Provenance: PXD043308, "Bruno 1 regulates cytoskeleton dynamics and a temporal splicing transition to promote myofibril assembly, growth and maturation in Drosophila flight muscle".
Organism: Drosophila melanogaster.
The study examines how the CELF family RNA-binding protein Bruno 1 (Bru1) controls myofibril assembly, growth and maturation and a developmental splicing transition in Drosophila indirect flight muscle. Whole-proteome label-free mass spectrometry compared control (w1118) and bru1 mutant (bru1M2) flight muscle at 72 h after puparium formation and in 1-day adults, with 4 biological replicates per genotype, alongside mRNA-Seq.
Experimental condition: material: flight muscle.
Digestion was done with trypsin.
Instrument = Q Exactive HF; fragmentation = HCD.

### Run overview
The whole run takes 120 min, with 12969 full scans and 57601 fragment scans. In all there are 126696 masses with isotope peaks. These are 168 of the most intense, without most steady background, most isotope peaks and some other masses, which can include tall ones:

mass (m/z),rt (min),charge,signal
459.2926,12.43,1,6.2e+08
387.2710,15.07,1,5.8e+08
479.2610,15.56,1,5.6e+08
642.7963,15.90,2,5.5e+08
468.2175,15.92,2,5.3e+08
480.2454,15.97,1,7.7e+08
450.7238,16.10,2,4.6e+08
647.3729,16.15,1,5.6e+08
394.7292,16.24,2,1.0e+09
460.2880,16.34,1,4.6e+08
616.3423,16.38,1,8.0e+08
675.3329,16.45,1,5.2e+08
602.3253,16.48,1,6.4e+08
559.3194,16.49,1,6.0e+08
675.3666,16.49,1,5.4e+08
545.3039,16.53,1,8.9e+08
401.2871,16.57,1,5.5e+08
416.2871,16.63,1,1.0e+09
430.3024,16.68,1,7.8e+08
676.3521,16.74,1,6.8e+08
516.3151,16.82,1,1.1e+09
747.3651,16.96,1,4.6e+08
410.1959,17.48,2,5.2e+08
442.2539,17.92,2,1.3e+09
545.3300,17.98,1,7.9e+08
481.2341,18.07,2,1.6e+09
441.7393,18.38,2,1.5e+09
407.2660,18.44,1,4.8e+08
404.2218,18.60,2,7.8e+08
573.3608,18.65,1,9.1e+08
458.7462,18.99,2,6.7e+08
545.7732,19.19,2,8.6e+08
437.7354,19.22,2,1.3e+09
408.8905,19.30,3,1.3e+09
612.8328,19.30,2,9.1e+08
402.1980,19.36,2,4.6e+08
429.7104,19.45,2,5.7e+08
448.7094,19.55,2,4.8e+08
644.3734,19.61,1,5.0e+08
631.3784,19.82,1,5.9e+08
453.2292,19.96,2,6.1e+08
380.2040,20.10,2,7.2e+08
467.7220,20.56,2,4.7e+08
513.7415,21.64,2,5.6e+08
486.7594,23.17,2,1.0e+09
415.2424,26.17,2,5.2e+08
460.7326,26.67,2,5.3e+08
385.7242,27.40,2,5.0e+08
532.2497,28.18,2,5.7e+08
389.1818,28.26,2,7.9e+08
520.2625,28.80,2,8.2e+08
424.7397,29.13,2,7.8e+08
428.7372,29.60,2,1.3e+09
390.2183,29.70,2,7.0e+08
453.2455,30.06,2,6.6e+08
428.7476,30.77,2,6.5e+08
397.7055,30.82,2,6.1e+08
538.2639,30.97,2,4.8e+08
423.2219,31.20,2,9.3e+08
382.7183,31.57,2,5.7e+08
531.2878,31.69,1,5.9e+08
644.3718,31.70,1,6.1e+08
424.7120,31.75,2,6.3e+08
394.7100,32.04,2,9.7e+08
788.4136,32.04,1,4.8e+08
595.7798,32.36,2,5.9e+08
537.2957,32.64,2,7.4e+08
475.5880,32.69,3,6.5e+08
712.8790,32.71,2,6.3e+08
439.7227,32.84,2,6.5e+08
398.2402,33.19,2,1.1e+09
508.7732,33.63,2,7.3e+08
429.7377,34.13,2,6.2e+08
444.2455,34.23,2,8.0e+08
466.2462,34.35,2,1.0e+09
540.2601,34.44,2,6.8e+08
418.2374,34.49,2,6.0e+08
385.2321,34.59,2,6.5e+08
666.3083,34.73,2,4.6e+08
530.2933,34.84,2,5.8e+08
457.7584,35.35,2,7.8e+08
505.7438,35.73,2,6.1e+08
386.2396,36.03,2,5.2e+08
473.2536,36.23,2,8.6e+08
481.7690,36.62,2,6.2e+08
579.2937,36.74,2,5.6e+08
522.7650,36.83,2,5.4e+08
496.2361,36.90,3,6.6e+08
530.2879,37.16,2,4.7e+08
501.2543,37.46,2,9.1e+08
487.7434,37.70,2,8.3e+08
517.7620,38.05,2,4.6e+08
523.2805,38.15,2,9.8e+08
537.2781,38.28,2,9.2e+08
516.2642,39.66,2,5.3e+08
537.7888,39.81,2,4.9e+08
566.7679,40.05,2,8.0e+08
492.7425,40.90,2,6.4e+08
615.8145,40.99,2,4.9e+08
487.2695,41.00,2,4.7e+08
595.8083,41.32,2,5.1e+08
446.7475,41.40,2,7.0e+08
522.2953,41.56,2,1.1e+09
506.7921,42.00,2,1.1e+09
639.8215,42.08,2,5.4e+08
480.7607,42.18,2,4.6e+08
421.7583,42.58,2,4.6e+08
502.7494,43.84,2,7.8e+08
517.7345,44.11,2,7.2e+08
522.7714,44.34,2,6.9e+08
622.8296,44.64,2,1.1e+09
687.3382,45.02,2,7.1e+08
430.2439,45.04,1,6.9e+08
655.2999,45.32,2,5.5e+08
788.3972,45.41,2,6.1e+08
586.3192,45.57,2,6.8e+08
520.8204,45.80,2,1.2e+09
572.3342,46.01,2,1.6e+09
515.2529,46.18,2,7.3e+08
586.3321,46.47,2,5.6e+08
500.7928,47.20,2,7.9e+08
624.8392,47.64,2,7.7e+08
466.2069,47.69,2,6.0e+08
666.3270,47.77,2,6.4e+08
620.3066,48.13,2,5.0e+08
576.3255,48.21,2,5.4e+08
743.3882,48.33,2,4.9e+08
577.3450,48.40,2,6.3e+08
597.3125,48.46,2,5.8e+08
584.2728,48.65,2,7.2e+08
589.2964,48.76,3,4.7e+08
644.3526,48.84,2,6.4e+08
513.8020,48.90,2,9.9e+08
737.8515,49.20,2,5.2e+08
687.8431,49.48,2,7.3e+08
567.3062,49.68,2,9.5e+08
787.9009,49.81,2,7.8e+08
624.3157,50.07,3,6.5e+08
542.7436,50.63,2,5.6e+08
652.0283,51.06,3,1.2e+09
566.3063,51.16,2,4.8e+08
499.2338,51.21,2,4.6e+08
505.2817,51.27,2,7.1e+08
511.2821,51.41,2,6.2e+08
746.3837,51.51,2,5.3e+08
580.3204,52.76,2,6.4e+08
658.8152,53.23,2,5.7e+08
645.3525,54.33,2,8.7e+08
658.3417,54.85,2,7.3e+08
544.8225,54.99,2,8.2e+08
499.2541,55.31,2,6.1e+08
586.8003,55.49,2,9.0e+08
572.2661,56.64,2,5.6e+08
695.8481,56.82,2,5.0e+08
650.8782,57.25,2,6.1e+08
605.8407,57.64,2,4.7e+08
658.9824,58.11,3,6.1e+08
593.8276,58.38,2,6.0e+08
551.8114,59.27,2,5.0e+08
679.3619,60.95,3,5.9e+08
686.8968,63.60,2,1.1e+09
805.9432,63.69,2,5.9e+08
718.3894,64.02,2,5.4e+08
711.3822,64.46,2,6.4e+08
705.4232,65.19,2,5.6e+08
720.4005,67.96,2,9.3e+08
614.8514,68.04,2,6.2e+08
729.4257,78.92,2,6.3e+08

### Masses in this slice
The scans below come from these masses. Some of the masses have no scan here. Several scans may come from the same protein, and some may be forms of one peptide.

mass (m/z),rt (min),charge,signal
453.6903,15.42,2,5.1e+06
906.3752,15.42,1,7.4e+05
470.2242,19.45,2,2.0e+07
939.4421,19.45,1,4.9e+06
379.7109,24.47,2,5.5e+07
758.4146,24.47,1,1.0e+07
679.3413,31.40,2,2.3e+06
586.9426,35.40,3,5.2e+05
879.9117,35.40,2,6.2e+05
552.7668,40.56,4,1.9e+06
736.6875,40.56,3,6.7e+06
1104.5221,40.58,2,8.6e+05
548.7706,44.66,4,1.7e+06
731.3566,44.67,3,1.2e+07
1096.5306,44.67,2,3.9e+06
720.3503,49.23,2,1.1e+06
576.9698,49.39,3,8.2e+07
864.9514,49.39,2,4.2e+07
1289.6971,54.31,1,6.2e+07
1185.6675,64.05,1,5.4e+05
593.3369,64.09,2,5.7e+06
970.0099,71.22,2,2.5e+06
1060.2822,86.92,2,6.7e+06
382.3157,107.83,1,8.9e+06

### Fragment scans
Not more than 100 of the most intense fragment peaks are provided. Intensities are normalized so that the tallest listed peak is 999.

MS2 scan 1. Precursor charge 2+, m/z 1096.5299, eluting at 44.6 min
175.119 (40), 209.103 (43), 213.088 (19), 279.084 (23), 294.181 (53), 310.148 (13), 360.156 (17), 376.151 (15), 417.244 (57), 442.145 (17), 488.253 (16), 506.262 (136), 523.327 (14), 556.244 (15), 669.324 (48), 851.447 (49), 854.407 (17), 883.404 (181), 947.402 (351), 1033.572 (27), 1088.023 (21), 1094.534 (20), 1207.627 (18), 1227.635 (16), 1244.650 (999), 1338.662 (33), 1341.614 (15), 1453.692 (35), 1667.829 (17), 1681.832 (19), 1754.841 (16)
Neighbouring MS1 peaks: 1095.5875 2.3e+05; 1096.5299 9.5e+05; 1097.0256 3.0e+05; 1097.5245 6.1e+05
Ions assigned: 175.119 y_1; 209.103 b_2; 310.148 b_3; 851.447 y_7; 854.407 b_8; 1088.023 parent-17^2+; 1094.534 y_9; 1207.627 y_10; 1338.662 y_11; 1341.614 b_12; 1453.692 y_12; 1667.829 y_14; 1754.841 y_15
Hits:
1. AHTQSTIDMLNEPQNSLHR	90%

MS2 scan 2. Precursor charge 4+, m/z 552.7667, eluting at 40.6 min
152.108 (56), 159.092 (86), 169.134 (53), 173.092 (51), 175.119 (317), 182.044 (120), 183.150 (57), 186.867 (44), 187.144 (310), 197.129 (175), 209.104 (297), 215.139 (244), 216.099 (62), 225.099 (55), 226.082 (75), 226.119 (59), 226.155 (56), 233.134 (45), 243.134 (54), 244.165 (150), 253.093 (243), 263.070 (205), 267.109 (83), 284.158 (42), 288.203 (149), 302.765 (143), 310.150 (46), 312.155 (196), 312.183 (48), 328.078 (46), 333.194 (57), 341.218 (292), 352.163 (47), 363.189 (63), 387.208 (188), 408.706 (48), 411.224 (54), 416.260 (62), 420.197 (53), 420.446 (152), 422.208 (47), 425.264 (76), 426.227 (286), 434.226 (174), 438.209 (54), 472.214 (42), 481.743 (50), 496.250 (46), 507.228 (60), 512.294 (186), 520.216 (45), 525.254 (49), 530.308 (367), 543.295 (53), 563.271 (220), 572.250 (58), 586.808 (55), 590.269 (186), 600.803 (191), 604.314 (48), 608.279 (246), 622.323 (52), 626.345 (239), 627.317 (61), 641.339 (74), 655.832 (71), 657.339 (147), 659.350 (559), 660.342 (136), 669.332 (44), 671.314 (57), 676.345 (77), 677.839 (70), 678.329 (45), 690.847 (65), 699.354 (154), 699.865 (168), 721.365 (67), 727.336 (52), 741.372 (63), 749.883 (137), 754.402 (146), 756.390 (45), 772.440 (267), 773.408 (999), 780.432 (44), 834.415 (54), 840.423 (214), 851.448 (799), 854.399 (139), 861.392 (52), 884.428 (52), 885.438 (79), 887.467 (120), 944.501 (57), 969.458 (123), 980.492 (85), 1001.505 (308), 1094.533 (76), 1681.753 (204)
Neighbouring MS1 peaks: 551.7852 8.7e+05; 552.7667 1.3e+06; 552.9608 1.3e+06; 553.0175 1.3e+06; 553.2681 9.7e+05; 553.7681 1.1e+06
Compared with scan 1, this peptide measures about 15.99 Da heavier. The peaks in common include that scan's b_2, b_3, b_8, y_1, y_7 and y_9.
Ions assigned: 175.119 y_1; 209.104 b_2; 310.150 b_3; 312.183 y_2; 420.197 b_4-18; 425.264 y_3; 426.227 y_7^2+; 438.209 b_4; 481.743 y_8-18^2+; 507.228 b_5-18; 512.294 y_4; 604.314 y_10^2+; 608.279 b_6-18; 626.345 y_5; 677.839 y_11^2+; 721.365 b_7-18; 754.402 y_6; 834.415 y_7-17; 851.448 y_7; 854.399 b_8; 980.492 y_8; 1094.533 y_9
Hits:
1. AHTQSTIDM[Oxidation]LNEPQNSLHR	99%

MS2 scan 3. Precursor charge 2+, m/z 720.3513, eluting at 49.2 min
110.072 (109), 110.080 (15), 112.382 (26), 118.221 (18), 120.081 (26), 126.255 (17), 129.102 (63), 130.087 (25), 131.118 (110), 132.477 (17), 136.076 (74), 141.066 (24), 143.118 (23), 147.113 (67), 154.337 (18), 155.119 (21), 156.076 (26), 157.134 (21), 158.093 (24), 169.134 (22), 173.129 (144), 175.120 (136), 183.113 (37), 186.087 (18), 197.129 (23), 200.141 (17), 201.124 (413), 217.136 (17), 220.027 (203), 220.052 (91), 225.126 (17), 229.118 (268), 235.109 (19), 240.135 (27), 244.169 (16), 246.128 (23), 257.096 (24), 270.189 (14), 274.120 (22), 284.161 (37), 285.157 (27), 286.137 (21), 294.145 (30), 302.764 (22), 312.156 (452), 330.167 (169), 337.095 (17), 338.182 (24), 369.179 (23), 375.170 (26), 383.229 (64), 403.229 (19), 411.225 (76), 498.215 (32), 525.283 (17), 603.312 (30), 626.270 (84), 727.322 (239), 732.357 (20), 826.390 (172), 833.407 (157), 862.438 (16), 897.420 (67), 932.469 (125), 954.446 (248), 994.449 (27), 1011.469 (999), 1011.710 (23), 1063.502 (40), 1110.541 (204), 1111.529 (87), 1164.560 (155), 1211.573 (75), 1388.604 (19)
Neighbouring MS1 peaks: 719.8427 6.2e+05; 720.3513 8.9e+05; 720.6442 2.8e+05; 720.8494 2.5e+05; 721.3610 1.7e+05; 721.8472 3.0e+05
Ions assigned: 136.076 imm Y; 158.093 y_1-17; 175.120 y_1; 186.087 internal GGA; 201.124 a_2; 229.118 b_2; 285.157 internal VGGA; 312.156 b_3-18; 330.167 b_3; 338.182 y_2; 411.225 b_4-18; 498.215 y_3; 626.270 y_4; 727.322 y_5; 826.390 y_6; 897.420 y_7; 954.446 y_8; 994.449 y_9-17; 1011.469 y_9; 1110.541 y_10; 1211.573 y_11
Hits:
1. DLTVGGAVTQC[Carbamidomethyl]YR	99%

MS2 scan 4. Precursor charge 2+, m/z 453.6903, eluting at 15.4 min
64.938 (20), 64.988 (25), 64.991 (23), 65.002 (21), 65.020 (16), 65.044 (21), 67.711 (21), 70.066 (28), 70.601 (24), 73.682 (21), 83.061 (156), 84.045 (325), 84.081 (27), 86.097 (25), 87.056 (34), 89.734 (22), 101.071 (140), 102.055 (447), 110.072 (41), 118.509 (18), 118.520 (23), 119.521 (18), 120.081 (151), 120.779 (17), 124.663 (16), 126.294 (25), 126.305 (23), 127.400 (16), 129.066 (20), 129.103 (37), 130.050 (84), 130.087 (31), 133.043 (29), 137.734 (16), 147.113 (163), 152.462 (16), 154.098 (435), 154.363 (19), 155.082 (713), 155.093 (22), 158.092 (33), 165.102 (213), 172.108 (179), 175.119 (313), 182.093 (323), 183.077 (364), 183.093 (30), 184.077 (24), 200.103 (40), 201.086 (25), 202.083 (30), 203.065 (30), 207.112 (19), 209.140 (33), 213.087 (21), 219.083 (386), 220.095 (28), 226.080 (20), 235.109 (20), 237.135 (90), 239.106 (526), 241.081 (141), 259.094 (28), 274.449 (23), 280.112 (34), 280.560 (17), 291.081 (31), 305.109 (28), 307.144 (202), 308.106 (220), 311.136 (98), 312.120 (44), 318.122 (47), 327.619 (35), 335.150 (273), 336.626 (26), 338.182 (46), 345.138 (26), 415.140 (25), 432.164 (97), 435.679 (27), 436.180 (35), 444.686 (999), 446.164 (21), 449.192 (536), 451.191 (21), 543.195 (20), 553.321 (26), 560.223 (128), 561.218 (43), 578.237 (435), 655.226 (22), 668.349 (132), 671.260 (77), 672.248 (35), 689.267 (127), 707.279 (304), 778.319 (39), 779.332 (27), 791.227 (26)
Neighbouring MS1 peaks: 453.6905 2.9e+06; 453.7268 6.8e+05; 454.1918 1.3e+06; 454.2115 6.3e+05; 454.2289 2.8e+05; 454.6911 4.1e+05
Ions assigned: 84.045 imm E-18; 87.056 imm N; 101.071 a_1; 102.055 imm E; 133.043 imm C(cam); 158.092 y_1-17; 172.108 a_2; 175.119 y_1; 182.093 b_2-18; 183.077 b_2-17; 200.103 b_2; 201.086 internal AE; 241.081 internal EE-18; 259.094 internal EE; 311.136 b_3-18; 312.120 b_3-17; 318.122 y_2-17; 335.150 y_2; 345.138 y_5-18^2+; 432.164 y_3-17; 444.686 parent-18^2+; 449.192 y_3; 560.223 y_4-18; 561.218 y_4-17; 578.237 y_4; 689.267 y_5-18; 707.279 y_5; 778.319 y_6
Hits:
1. QAEENC[Carbamidomethyl]R	99%

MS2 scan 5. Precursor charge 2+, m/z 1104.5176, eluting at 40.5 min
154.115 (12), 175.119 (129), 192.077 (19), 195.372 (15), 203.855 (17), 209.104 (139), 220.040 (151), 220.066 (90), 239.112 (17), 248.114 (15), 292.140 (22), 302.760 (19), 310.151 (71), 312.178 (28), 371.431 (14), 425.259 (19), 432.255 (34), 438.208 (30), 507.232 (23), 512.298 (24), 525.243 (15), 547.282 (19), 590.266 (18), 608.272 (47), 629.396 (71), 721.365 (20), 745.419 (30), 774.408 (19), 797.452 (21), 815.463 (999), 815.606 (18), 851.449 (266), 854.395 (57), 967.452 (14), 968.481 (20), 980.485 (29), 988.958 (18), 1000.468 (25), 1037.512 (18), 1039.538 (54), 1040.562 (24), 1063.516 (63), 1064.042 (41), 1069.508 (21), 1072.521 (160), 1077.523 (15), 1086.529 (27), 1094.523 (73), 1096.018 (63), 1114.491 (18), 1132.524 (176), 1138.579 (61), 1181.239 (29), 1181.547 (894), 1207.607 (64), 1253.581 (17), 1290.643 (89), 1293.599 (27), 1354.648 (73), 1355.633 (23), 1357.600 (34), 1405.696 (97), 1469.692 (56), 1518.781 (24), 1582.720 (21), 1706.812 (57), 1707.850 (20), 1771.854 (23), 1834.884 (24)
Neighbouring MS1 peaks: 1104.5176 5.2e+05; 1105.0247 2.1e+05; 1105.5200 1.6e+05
The same neutral mass as scan 2, at another charge and at about the same time. Recurring here: scan 2's b_8, y_1, y_2, y_3, y_4, y_7, y_8 and y_9.
Ions assigned: 175.119 y_1; 209.104 b_2; 292.140 b_3-18; 310.151 b_3; 312.178 y_2; 425.259 y_3; 438.208 b_4; 507.232 b_5-18; 512.298 y_4; 525.243 b_5; 608.272 b_6-18; 721.365 b_7-18; 851.449 y_7; 854.395 b_8; 968.481 y_17-64^2+; 980.485 y_8; 1000.468 y_17^2+; 1072.521 parent-64^2+; 1077.523 y_9-17; 1094.523 y_9; 1096.018 parent-17^2+; 1207.607 y_10; 1293.599 b_12-64; 1354.648 y_11; 1357.600 b_12; 1469.692 y_12; 1582.720 b_14
Hits:
1. AHTQSTIDM[Oxidation]LNEPQNSLHR	90%

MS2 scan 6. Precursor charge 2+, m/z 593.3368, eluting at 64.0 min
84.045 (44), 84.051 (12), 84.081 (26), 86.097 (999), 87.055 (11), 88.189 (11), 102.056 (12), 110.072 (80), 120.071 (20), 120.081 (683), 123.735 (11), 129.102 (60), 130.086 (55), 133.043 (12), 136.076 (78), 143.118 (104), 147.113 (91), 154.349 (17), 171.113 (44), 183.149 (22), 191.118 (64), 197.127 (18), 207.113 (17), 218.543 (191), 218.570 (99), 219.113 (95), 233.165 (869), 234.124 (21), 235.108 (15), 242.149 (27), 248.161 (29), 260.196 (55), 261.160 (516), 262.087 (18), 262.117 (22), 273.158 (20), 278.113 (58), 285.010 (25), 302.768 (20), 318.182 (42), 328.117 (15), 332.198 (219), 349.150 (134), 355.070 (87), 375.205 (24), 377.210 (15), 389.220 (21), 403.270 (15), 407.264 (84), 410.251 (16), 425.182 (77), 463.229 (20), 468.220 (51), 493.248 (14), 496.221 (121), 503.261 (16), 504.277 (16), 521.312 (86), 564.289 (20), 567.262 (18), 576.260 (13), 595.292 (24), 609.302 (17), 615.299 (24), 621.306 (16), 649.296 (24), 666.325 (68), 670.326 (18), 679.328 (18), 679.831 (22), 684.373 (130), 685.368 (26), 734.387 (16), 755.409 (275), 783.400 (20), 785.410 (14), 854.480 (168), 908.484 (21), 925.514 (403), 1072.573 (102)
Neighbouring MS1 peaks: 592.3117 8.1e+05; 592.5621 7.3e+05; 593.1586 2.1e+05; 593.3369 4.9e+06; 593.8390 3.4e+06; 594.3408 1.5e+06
Ions assigned: 84.081 imm K-17; 86.097 imm L/I; 87.055 imm N; 120.081 imm F; 129.102 y_1-18; 130.086 y_1-17; 136.076 imm Y; 143.118 internal AV-28; 147.113 y_1; 171.113 internal AV; 191.118 internal FA-28; 207.113 internal AY-28; 219.113 internal FA; 233.165 a_2; 234.124 internal NF-28; 235.108 internal AY; 242.149 internal AVA; 260.196 y_2; 261.160 b_2; 262.117 internal NF; 278.113 internal YN; 318.182 internal FAV; 332.198 b_3; 349.150 internal AYN; 375.205 internal NFI; 389.220 internal FAVA; 407.264 y_3; 425.182 internal YNF; 496.221 internal AYNF; 504.277 y_4-17; 521.312 y_4; 684.373 y_5; 755.409 y_6; 854.480 y_7; 925.514 y_8; 1072.573 y_9
Hits:
1. IFAVAYNFIK	99%

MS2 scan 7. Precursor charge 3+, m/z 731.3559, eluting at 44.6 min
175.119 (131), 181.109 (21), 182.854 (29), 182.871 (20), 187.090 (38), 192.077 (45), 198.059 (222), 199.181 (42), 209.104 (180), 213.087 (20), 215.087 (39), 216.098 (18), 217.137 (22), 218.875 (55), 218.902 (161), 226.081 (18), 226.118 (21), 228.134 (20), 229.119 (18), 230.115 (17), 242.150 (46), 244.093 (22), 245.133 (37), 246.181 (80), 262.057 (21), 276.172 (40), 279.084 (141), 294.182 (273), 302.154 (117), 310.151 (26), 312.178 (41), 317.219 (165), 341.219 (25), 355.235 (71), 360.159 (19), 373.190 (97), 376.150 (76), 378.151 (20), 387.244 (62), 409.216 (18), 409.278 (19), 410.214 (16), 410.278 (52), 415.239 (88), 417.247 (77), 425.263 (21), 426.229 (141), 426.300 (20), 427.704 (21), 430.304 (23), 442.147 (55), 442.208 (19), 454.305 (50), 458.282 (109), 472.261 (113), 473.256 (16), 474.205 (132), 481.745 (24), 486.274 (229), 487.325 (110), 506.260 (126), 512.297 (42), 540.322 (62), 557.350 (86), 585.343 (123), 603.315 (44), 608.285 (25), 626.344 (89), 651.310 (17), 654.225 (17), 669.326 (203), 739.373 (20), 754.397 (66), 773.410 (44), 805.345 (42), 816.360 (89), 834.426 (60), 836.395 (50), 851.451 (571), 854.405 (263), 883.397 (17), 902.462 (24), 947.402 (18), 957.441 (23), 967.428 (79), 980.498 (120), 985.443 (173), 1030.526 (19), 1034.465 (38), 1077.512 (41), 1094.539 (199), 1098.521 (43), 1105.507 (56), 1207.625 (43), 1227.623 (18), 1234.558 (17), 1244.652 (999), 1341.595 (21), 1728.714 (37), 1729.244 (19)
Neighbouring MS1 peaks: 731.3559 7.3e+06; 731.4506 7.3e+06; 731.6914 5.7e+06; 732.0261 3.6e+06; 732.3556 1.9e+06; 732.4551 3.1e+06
Same neutral mass as scan 1, at another charge and at about the same time. The peaks in common include that scan's b_2, b_3, b_8, b_12, y_1, y_7, y_9 and y_10.
Ions assigned: 175.119 y_1; 181.109 a_2; 209.104 b_2; 310.151 b_3; 312.178 y_2; 360.159 internal IDM; 425.263 y_3; 426.229 y_7^2+; 427.704 b_8^2+; 474.205 internal DMLN; 481.745 y_8-18^2+; 512.297 y_4; 608.285 b_6-18; 626.344 y_5; 739.373 b_7; 754.397 y_6; 834.426 y_14^2+; 836.395 b_8-18; 851.451 y_7; 854.405 b_8; 967.428 b_9-18; 980.498 y_8; 985.443 b_9; 1077.512 y_9-17; 1094.539 y_9; 1098.521 b_10; 1207.625 y_10; 1341.595 b_12
Hits:
1. AHTQSTIDMLNEPQNSLHR	99%

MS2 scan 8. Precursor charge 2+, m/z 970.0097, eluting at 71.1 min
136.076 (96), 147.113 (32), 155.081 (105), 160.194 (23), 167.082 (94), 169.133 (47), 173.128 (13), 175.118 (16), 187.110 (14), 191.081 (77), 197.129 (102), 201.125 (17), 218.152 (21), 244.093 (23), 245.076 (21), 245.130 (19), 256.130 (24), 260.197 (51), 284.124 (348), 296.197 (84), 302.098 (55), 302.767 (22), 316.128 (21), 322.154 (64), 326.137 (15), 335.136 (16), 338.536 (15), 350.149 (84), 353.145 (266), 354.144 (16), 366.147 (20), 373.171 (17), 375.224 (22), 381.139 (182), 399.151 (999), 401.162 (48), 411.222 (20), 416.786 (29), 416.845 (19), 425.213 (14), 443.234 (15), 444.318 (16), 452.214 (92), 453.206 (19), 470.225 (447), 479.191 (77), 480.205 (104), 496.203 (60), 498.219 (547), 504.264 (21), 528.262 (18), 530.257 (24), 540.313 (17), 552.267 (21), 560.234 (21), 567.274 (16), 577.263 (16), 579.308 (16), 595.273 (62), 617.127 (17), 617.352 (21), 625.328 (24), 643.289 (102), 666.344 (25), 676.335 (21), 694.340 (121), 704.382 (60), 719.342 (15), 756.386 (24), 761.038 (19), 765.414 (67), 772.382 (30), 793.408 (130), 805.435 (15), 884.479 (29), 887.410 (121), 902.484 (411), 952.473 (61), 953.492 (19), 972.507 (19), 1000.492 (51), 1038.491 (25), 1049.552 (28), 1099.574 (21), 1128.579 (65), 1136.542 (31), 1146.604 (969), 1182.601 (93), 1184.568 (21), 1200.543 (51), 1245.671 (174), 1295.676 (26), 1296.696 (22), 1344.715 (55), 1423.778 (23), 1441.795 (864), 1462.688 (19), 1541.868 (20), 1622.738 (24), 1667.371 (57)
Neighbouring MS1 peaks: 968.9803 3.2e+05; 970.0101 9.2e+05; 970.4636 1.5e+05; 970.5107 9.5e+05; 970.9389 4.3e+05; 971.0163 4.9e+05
Ions assigned: 147.113 y_1; 155.081 b_2; 169.133 internal VP-28; 173.128 internal SL-28; 197.129 internal VP; 201.125 internal SL; 245.076 internal ED; 245.130 internal PF; 256.130 a_3; 260.197 y_2; 284.124 b_3; 296.197 internal VPV; 302.098 internal GED; 375.224 y_3; 381.139 b_4-18; 399.151 b_4; 411.222 internal DVPV; 470.225 a_5; 480.205 b_5-18; 498.219 b_5; 504.264 y_4; 530.257 internal PFPTS; 567.274 a_6; 577.263 b_6-18; 595.273 b_6; 617.352 y_5; 643.289 internal PTSLED; 666.344 a_7; 676.335 b_7-18; 694.340 b_7; 704.382 y_6; 765.414 a_8; 793.408 b_8; 805.435 y_7; 884.479 y_8-18; 902.484 y_8; 1049.552 y_9; 1146.604 y_10; 1245.671 y_11; 1423.778 y_13-18; 1441.795 y_13
Hits:
1. PGEDVPVVPFPTSLEDLK	99%

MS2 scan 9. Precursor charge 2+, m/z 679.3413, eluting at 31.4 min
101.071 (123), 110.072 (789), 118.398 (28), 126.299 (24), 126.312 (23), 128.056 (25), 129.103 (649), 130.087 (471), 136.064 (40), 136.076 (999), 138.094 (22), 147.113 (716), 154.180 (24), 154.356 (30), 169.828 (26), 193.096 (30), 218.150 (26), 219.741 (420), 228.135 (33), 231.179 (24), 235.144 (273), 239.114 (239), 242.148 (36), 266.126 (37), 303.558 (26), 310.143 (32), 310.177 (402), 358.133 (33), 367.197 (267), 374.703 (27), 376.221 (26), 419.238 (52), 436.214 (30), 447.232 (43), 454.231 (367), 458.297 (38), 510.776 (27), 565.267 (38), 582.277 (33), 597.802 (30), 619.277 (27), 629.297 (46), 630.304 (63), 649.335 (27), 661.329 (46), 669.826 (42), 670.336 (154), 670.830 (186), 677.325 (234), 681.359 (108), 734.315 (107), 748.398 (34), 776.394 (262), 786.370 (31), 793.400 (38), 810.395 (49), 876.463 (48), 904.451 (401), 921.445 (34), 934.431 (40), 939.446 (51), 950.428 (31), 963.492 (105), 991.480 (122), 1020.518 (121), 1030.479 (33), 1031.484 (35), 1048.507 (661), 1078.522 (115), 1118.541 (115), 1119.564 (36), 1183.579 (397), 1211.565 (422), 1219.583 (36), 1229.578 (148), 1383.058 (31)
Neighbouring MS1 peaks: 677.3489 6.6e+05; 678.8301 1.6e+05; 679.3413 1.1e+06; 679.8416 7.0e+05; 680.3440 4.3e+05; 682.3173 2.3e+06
Ions assigned: 101.071 imm Q; 129.103 y_1-18; 130.087 y_1-17; 136.076 imm Y; 147.113 y_1; 228.135 internal VQ; 235.144 a_2; 310.177 y_2; 367.197 y_3; 419.238 b_3; 436.214 y_4-18; 454.231 y_4; 565.267 y_5-17; 582.277 y_5; 597.802 y_10^2+; 670.336 parent-18^2+; 670.830 parent-17^2+; 677.325 b_5; 681.359 y_6; 748.398 a_6; 776.394 b_6; 810.395 y_7; 876.463 a_7; 904.451 b_7; 921.445 y_8-18; 939.446 y_8; 963.492 a_8; 991.480 b_8; 1030.479 b_9-18; 1031.484 b_9-17; 1048.507 b_9; 1078.522 y_9-17; 1183.579 a_10; 1211.565 b_10
Hits:
1. YVREEVQSGYK	99%

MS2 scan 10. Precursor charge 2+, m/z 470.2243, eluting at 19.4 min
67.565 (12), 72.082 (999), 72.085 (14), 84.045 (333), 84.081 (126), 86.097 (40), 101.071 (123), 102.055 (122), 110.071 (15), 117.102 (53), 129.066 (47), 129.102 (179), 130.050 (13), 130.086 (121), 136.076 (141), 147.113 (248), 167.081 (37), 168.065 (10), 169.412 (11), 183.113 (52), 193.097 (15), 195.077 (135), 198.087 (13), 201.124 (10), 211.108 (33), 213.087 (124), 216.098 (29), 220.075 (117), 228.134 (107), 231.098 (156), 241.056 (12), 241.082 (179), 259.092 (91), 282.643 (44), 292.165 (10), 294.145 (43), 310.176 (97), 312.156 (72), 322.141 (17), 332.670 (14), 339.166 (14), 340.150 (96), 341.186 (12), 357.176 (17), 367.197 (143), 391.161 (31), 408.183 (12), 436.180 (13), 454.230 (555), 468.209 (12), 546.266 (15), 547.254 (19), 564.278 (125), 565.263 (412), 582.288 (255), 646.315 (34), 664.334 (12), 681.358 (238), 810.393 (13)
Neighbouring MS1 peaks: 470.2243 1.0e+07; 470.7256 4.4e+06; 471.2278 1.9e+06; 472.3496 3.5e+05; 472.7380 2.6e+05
Relative to scan 9, the neutral mass is about 418.23 Da lighter. Shared peaks include scan 9's y_1, y_2, y_3, y_4, y_5, y_6 and y_7. Shifted by that mass: that scan's b_5 to 259.092 (b_2 here).
Ions assigned: 72.082 imm V; 84.045 imm E-18; 84.081 imm K-17; 101.071 imm Q; 102.055 a_1; 129.102 y_1-18; 130.086 y_1-17; 136.076 imm Y; 147.113 y_1; 198.087 internal QS-18; 216.098 internal QS; 228.134 internal VQ; 231.098 a_2; 241.082 b_2-18; 259.092 b_2; 282.643 y_5-18^2+; 292.165 y_2-18; 310.176 y_2; 332.670 y_6-17^2+; 339.166 internal EVQ-18; 340.150 b_3-18; 341.186 y_6^2+; 357.176 internal EVQ; 367.197 y_3; 436.180 internal QSGY; 454.230 y_4; 468.209 b_4-18; 564.278 y_5-18; 565.263 y_5-17; 582.288 y_5; 664.334 y_6-17; 681.358 y_6; 810.393 y_7
Hits:
1. EEVQSGYK	99%

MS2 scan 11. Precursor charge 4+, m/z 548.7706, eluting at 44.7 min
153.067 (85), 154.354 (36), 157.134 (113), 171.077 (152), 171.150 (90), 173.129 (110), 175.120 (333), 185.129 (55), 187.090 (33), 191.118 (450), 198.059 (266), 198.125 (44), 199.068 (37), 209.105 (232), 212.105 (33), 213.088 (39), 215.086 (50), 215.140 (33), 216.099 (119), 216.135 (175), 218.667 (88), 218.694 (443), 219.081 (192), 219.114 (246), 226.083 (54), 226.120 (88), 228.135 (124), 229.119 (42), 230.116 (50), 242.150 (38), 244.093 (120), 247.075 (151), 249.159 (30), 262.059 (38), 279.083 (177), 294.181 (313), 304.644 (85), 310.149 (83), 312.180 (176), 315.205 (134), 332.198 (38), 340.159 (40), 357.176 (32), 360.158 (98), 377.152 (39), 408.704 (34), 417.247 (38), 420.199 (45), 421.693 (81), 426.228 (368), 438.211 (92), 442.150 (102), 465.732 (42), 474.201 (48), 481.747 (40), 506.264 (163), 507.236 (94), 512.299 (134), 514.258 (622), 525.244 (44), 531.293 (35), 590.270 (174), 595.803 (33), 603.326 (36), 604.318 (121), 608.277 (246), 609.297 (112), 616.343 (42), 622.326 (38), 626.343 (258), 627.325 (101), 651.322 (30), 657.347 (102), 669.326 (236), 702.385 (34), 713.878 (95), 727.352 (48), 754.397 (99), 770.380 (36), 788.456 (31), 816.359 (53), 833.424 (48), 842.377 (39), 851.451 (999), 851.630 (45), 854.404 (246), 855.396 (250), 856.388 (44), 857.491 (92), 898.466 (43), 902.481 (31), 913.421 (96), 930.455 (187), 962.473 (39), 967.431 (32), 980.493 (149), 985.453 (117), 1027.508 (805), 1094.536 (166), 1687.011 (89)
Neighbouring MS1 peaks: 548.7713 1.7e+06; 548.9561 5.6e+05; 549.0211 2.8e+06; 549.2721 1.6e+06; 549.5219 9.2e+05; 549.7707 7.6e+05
Same neutral mass as scan 7, in a different charge state and at about the same time. Shared peaks include scan 7's y_2, y_4, y_5, y_6, y_7, y_7^2+, y_8 and y_9.
Ions assigned: 175.120 y_1; 209.105 b_2; 304.644 b_6-18^2+; 310.149 b_3; 312.180 y_2; 357.176 internal LNE; 360.158 internal IDM; 420.199 b_4-18; 426.228 y_7^2+; 438.211 b_4; 474.201 internal DMLN; 481.747 y_8-18^2+; 507.236 b_5-18; 512.299 y_4; 525.244 b_5; 595.803 y_10-17^2+; 604.318 y_10^2+; 608.277 b_6-18; 626.343 y_5; 727.352 y_12^2+; 754.397 y_6; 851.451 y_7; 854.404 b_8; 962.473 y_8-18; 967.431 b_9-18; 980.493 y_8; 985.453 b_9; 1094.536 y_9
Hits:
1. AHTQSTIDMLNEPQNSLHR	99%

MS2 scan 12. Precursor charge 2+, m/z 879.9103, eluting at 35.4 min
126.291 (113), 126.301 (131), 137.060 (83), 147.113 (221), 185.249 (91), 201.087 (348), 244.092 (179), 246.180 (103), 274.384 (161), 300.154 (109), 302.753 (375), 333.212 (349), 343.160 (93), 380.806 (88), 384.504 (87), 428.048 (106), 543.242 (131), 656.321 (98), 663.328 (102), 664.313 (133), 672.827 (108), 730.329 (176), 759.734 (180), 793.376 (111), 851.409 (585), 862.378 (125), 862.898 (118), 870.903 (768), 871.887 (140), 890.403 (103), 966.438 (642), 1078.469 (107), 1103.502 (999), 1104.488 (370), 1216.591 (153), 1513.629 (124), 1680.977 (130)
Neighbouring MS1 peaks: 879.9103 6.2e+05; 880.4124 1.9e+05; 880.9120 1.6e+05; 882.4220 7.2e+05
Ions assigned: 147.113 y_1; 201.087 b_2; 244.092 internal DQ; 246.180 y_2; 300.154 b_3; 333.212 y_3; 343.160 internal VDQ; 543.242 b_5; 656.321 b_6; 663.328 y_6; 664.313 y_12-17^2+; 672.827 y_12^2+; 730.329 y_13^2+; 793.376 b_7; 851.409 y_8; 870.903 parent-18^2+; 890.403 b_8-18; 966.438 y_9; 1078.469 b_10-18; 1103.502 y_10; 1216.591 y_11; 1513.629 b_14
Hits:
1. EAVDQLHDSTNSESVK	99%

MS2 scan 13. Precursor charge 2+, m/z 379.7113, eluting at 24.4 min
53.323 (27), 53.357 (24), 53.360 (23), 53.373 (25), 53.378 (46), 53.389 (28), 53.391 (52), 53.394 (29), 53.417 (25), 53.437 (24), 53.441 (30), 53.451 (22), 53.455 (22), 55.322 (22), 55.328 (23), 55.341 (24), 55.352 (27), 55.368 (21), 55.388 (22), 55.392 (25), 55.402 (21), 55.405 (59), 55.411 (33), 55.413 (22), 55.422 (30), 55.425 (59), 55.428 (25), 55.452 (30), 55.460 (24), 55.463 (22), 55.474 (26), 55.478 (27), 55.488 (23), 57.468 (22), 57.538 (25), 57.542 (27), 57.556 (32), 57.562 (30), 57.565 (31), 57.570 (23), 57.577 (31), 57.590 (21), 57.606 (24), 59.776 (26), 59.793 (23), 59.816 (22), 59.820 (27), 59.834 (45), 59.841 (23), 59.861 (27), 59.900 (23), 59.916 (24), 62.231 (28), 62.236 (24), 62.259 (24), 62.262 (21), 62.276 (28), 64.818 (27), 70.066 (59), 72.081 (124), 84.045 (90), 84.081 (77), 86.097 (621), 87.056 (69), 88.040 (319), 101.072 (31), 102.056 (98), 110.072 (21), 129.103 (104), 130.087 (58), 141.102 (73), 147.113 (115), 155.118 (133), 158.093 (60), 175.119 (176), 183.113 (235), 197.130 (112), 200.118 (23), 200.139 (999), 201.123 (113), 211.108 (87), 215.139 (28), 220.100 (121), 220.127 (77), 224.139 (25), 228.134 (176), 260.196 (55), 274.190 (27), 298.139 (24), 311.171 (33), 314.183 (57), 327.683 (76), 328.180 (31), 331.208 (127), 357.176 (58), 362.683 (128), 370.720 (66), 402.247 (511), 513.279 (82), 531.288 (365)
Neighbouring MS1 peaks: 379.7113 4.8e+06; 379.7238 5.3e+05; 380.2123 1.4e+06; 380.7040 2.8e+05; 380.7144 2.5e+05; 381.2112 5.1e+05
Ions assigned: 72.081 imm V; 84.045 imm E-18; 86.097 imm L/I; 87.056 a_1; 102.056 imm E; 158.093 y_1-17; 175.119 y_1; 200.139 a_2; 211.108 b_2-17; 228.134 b_2; 274.190 y_2; 314.183 y_3-17; 331.208 y_3; 357.176 b_3; 402.247 y_4; 513.279 y_5-18; 531.288 y_5
Hits:
1. NLEAGVR	95%

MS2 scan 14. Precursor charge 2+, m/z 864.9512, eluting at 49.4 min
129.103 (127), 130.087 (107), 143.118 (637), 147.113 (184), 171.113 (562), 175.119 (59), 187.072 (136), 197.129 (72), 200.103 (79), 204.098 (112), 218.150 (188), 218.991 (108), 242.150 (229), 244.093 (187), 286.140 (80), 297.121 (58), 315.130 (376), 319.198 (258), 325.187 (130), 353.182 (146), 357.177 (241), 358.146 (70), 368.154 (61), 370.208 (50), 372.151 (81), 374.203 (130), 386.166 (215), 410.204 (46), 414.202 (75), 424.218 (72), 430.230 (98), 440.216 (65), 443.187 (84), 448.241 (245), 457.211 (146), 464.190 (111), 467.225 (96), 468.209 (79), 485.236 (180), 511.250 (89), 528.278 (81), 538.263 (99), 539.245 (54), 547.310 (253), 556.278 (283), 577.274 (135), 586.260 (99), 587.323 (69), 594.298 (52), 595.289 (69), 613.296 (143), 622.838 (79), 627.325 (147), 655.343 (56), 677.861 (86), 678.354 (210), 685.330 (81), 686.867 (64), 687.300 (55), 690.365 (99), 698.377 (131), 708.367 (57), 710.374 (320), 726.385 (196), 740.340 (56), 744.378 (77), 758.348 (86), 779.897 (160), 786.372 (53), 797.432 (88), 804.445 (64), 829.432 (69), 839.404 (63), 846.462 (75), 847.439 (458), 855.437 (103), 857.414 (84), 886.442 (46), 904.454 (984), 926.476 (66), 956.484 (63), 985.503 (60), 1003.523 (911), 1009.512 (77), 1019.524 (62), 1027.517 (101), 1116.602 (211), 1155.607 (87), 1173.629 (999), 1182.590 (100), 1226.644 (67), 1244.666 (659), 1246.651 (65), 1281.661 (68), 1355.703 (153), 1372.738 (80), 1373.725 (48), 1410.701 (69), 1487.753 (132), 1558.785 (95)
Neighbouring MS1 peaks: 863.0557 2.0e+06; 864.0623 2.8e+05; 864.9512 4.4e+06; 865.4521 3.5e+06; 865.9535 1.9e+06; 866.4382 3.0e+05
Ions assigned: 129.103 y_1-18; 130.087 y_1-17; 143.118 a_2; 147.113 y_1; 171.113 b_2; 187.072 internal AD; 200.103 internal QA; 218.150 y_2; 242.150 b_3; 244.093 internal DQ; 286.140 internal VAD; 315.130 internal ADQ; 319.198 y_3; 357.177 b_4; 370.208 internal QAGI; 372.151 internal DQAG; 386.166 internal ADQA; 414.202 internal VADQ; 430.230 y_4-18; 448.241 y_4; 467.225 b_5-18; 468.209 b_5-17; 485.236 b_5; 528.278 a_6; 538.263 b_6-18; 539.245 b_6-17; 547.310 y_5; 556.278 b_6; 587.323 y_11^2+; 595.289 b_7-18; 613.296 b_7; 622.838 y_12^2+; 677.861 y_13-18^2+; 678.354 y_13-17^2+; 686.867 y_13^2+; 708.367 b_8-18; 710.374 y_6; 726.385 b_8; 744.378 y_14^2+; 779.897 y_15^2+; 829.432 y_16^2+; 847.439 y_7; 886.442 y_8-18; 904.454 y_8; 985.503 y_9-18; 1003.523 y_9; 1019.524 b_11; 1116.602 y_10; 1173.629 y_11; 1182.590 b_12; 1226.644 y_12-18; 1244.666 y_12; 1281.661 b_13; 1355.703 y_13-17; 1410.701 b_14; 1487.753 y_14; 1558.785 y_15
Hits:
1. AVADQAGIVGHYVETAK	99%

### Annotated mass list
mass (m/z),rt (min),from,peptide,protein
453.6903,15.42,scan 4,QAEENC[Carbamidomethyl]R,Mic26-27
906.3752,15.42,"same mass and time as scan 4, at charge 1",QAEENC[Carbamidomethyl]R,Mic26-27
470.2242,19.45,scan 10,EEVQSGYK,Mic26-27
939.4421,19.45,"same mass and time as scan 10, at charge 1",EEVQSGYK,Mic26-27
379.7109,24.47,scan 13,NLEAGVR,Mic26-27
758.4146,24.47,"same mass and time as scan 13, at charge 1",NLEAGVR,Mic26-27
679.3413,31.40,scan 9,YVREEVQSGYK,Mic26-27
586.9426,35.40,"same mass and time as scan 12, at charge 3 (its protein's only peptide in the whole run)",EAVDQLHDSTNSESVK,Mpi (rests on one peptide)
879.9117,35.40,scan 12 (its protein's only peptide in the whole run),EAVDQLHDSTNSESVK,Mpi (rests on one peptide)
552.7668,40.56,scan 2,AHTQSTIDM[Oxidation]LNEPQNSLHR,Mic26-27
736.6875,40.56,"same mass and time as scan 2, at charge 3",AHTQSTIDM[Oxidation]LNEPQNSLHR,Mic26-27
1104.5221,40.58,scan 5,AHTQSTIDM[Oxidation]LNEPQNSLHR,Mic26-27
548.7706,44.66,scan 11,AHTQSTIDMLNEPQNSLHR,Mic26-27
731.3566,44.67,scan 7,AHTQSTIDMLNEPQNSLHR,Mic26-27
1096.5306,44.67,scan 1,AHTQSTIDMLNEPQNSLHR,Mic26-27
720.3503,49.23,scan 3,DLTVGGAVTQC[Carbamidomethyl]YR,RpL18A
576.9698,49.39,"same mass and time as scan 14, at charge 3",AVADQAGIVGHYVETAK,Mic26-27
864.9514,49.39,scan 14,AVADQAGIVGHYVETAK,Mic26-27
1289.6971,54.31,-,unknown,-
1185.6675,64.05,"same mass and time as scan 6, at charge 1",IFAVAYNFIK,Mic26-27
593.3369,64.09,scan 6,IFAVAYNFIK,Mic26-27
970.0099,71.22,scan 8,PGEDVPVVPFPTSLEDLK,Mic26-27
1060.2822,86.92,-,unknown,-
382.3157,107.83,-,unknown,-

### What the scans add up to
- Scans 1, 2, 4, 5, 6, 7, 8, 9, 10, 11, 13 and 14: 8 peptides of MICOS complex subunit (Mic26-27, Q9VEY5). These scans cover residues 67-120, 162-168, 177-186 and 190-207 of its 226 residues.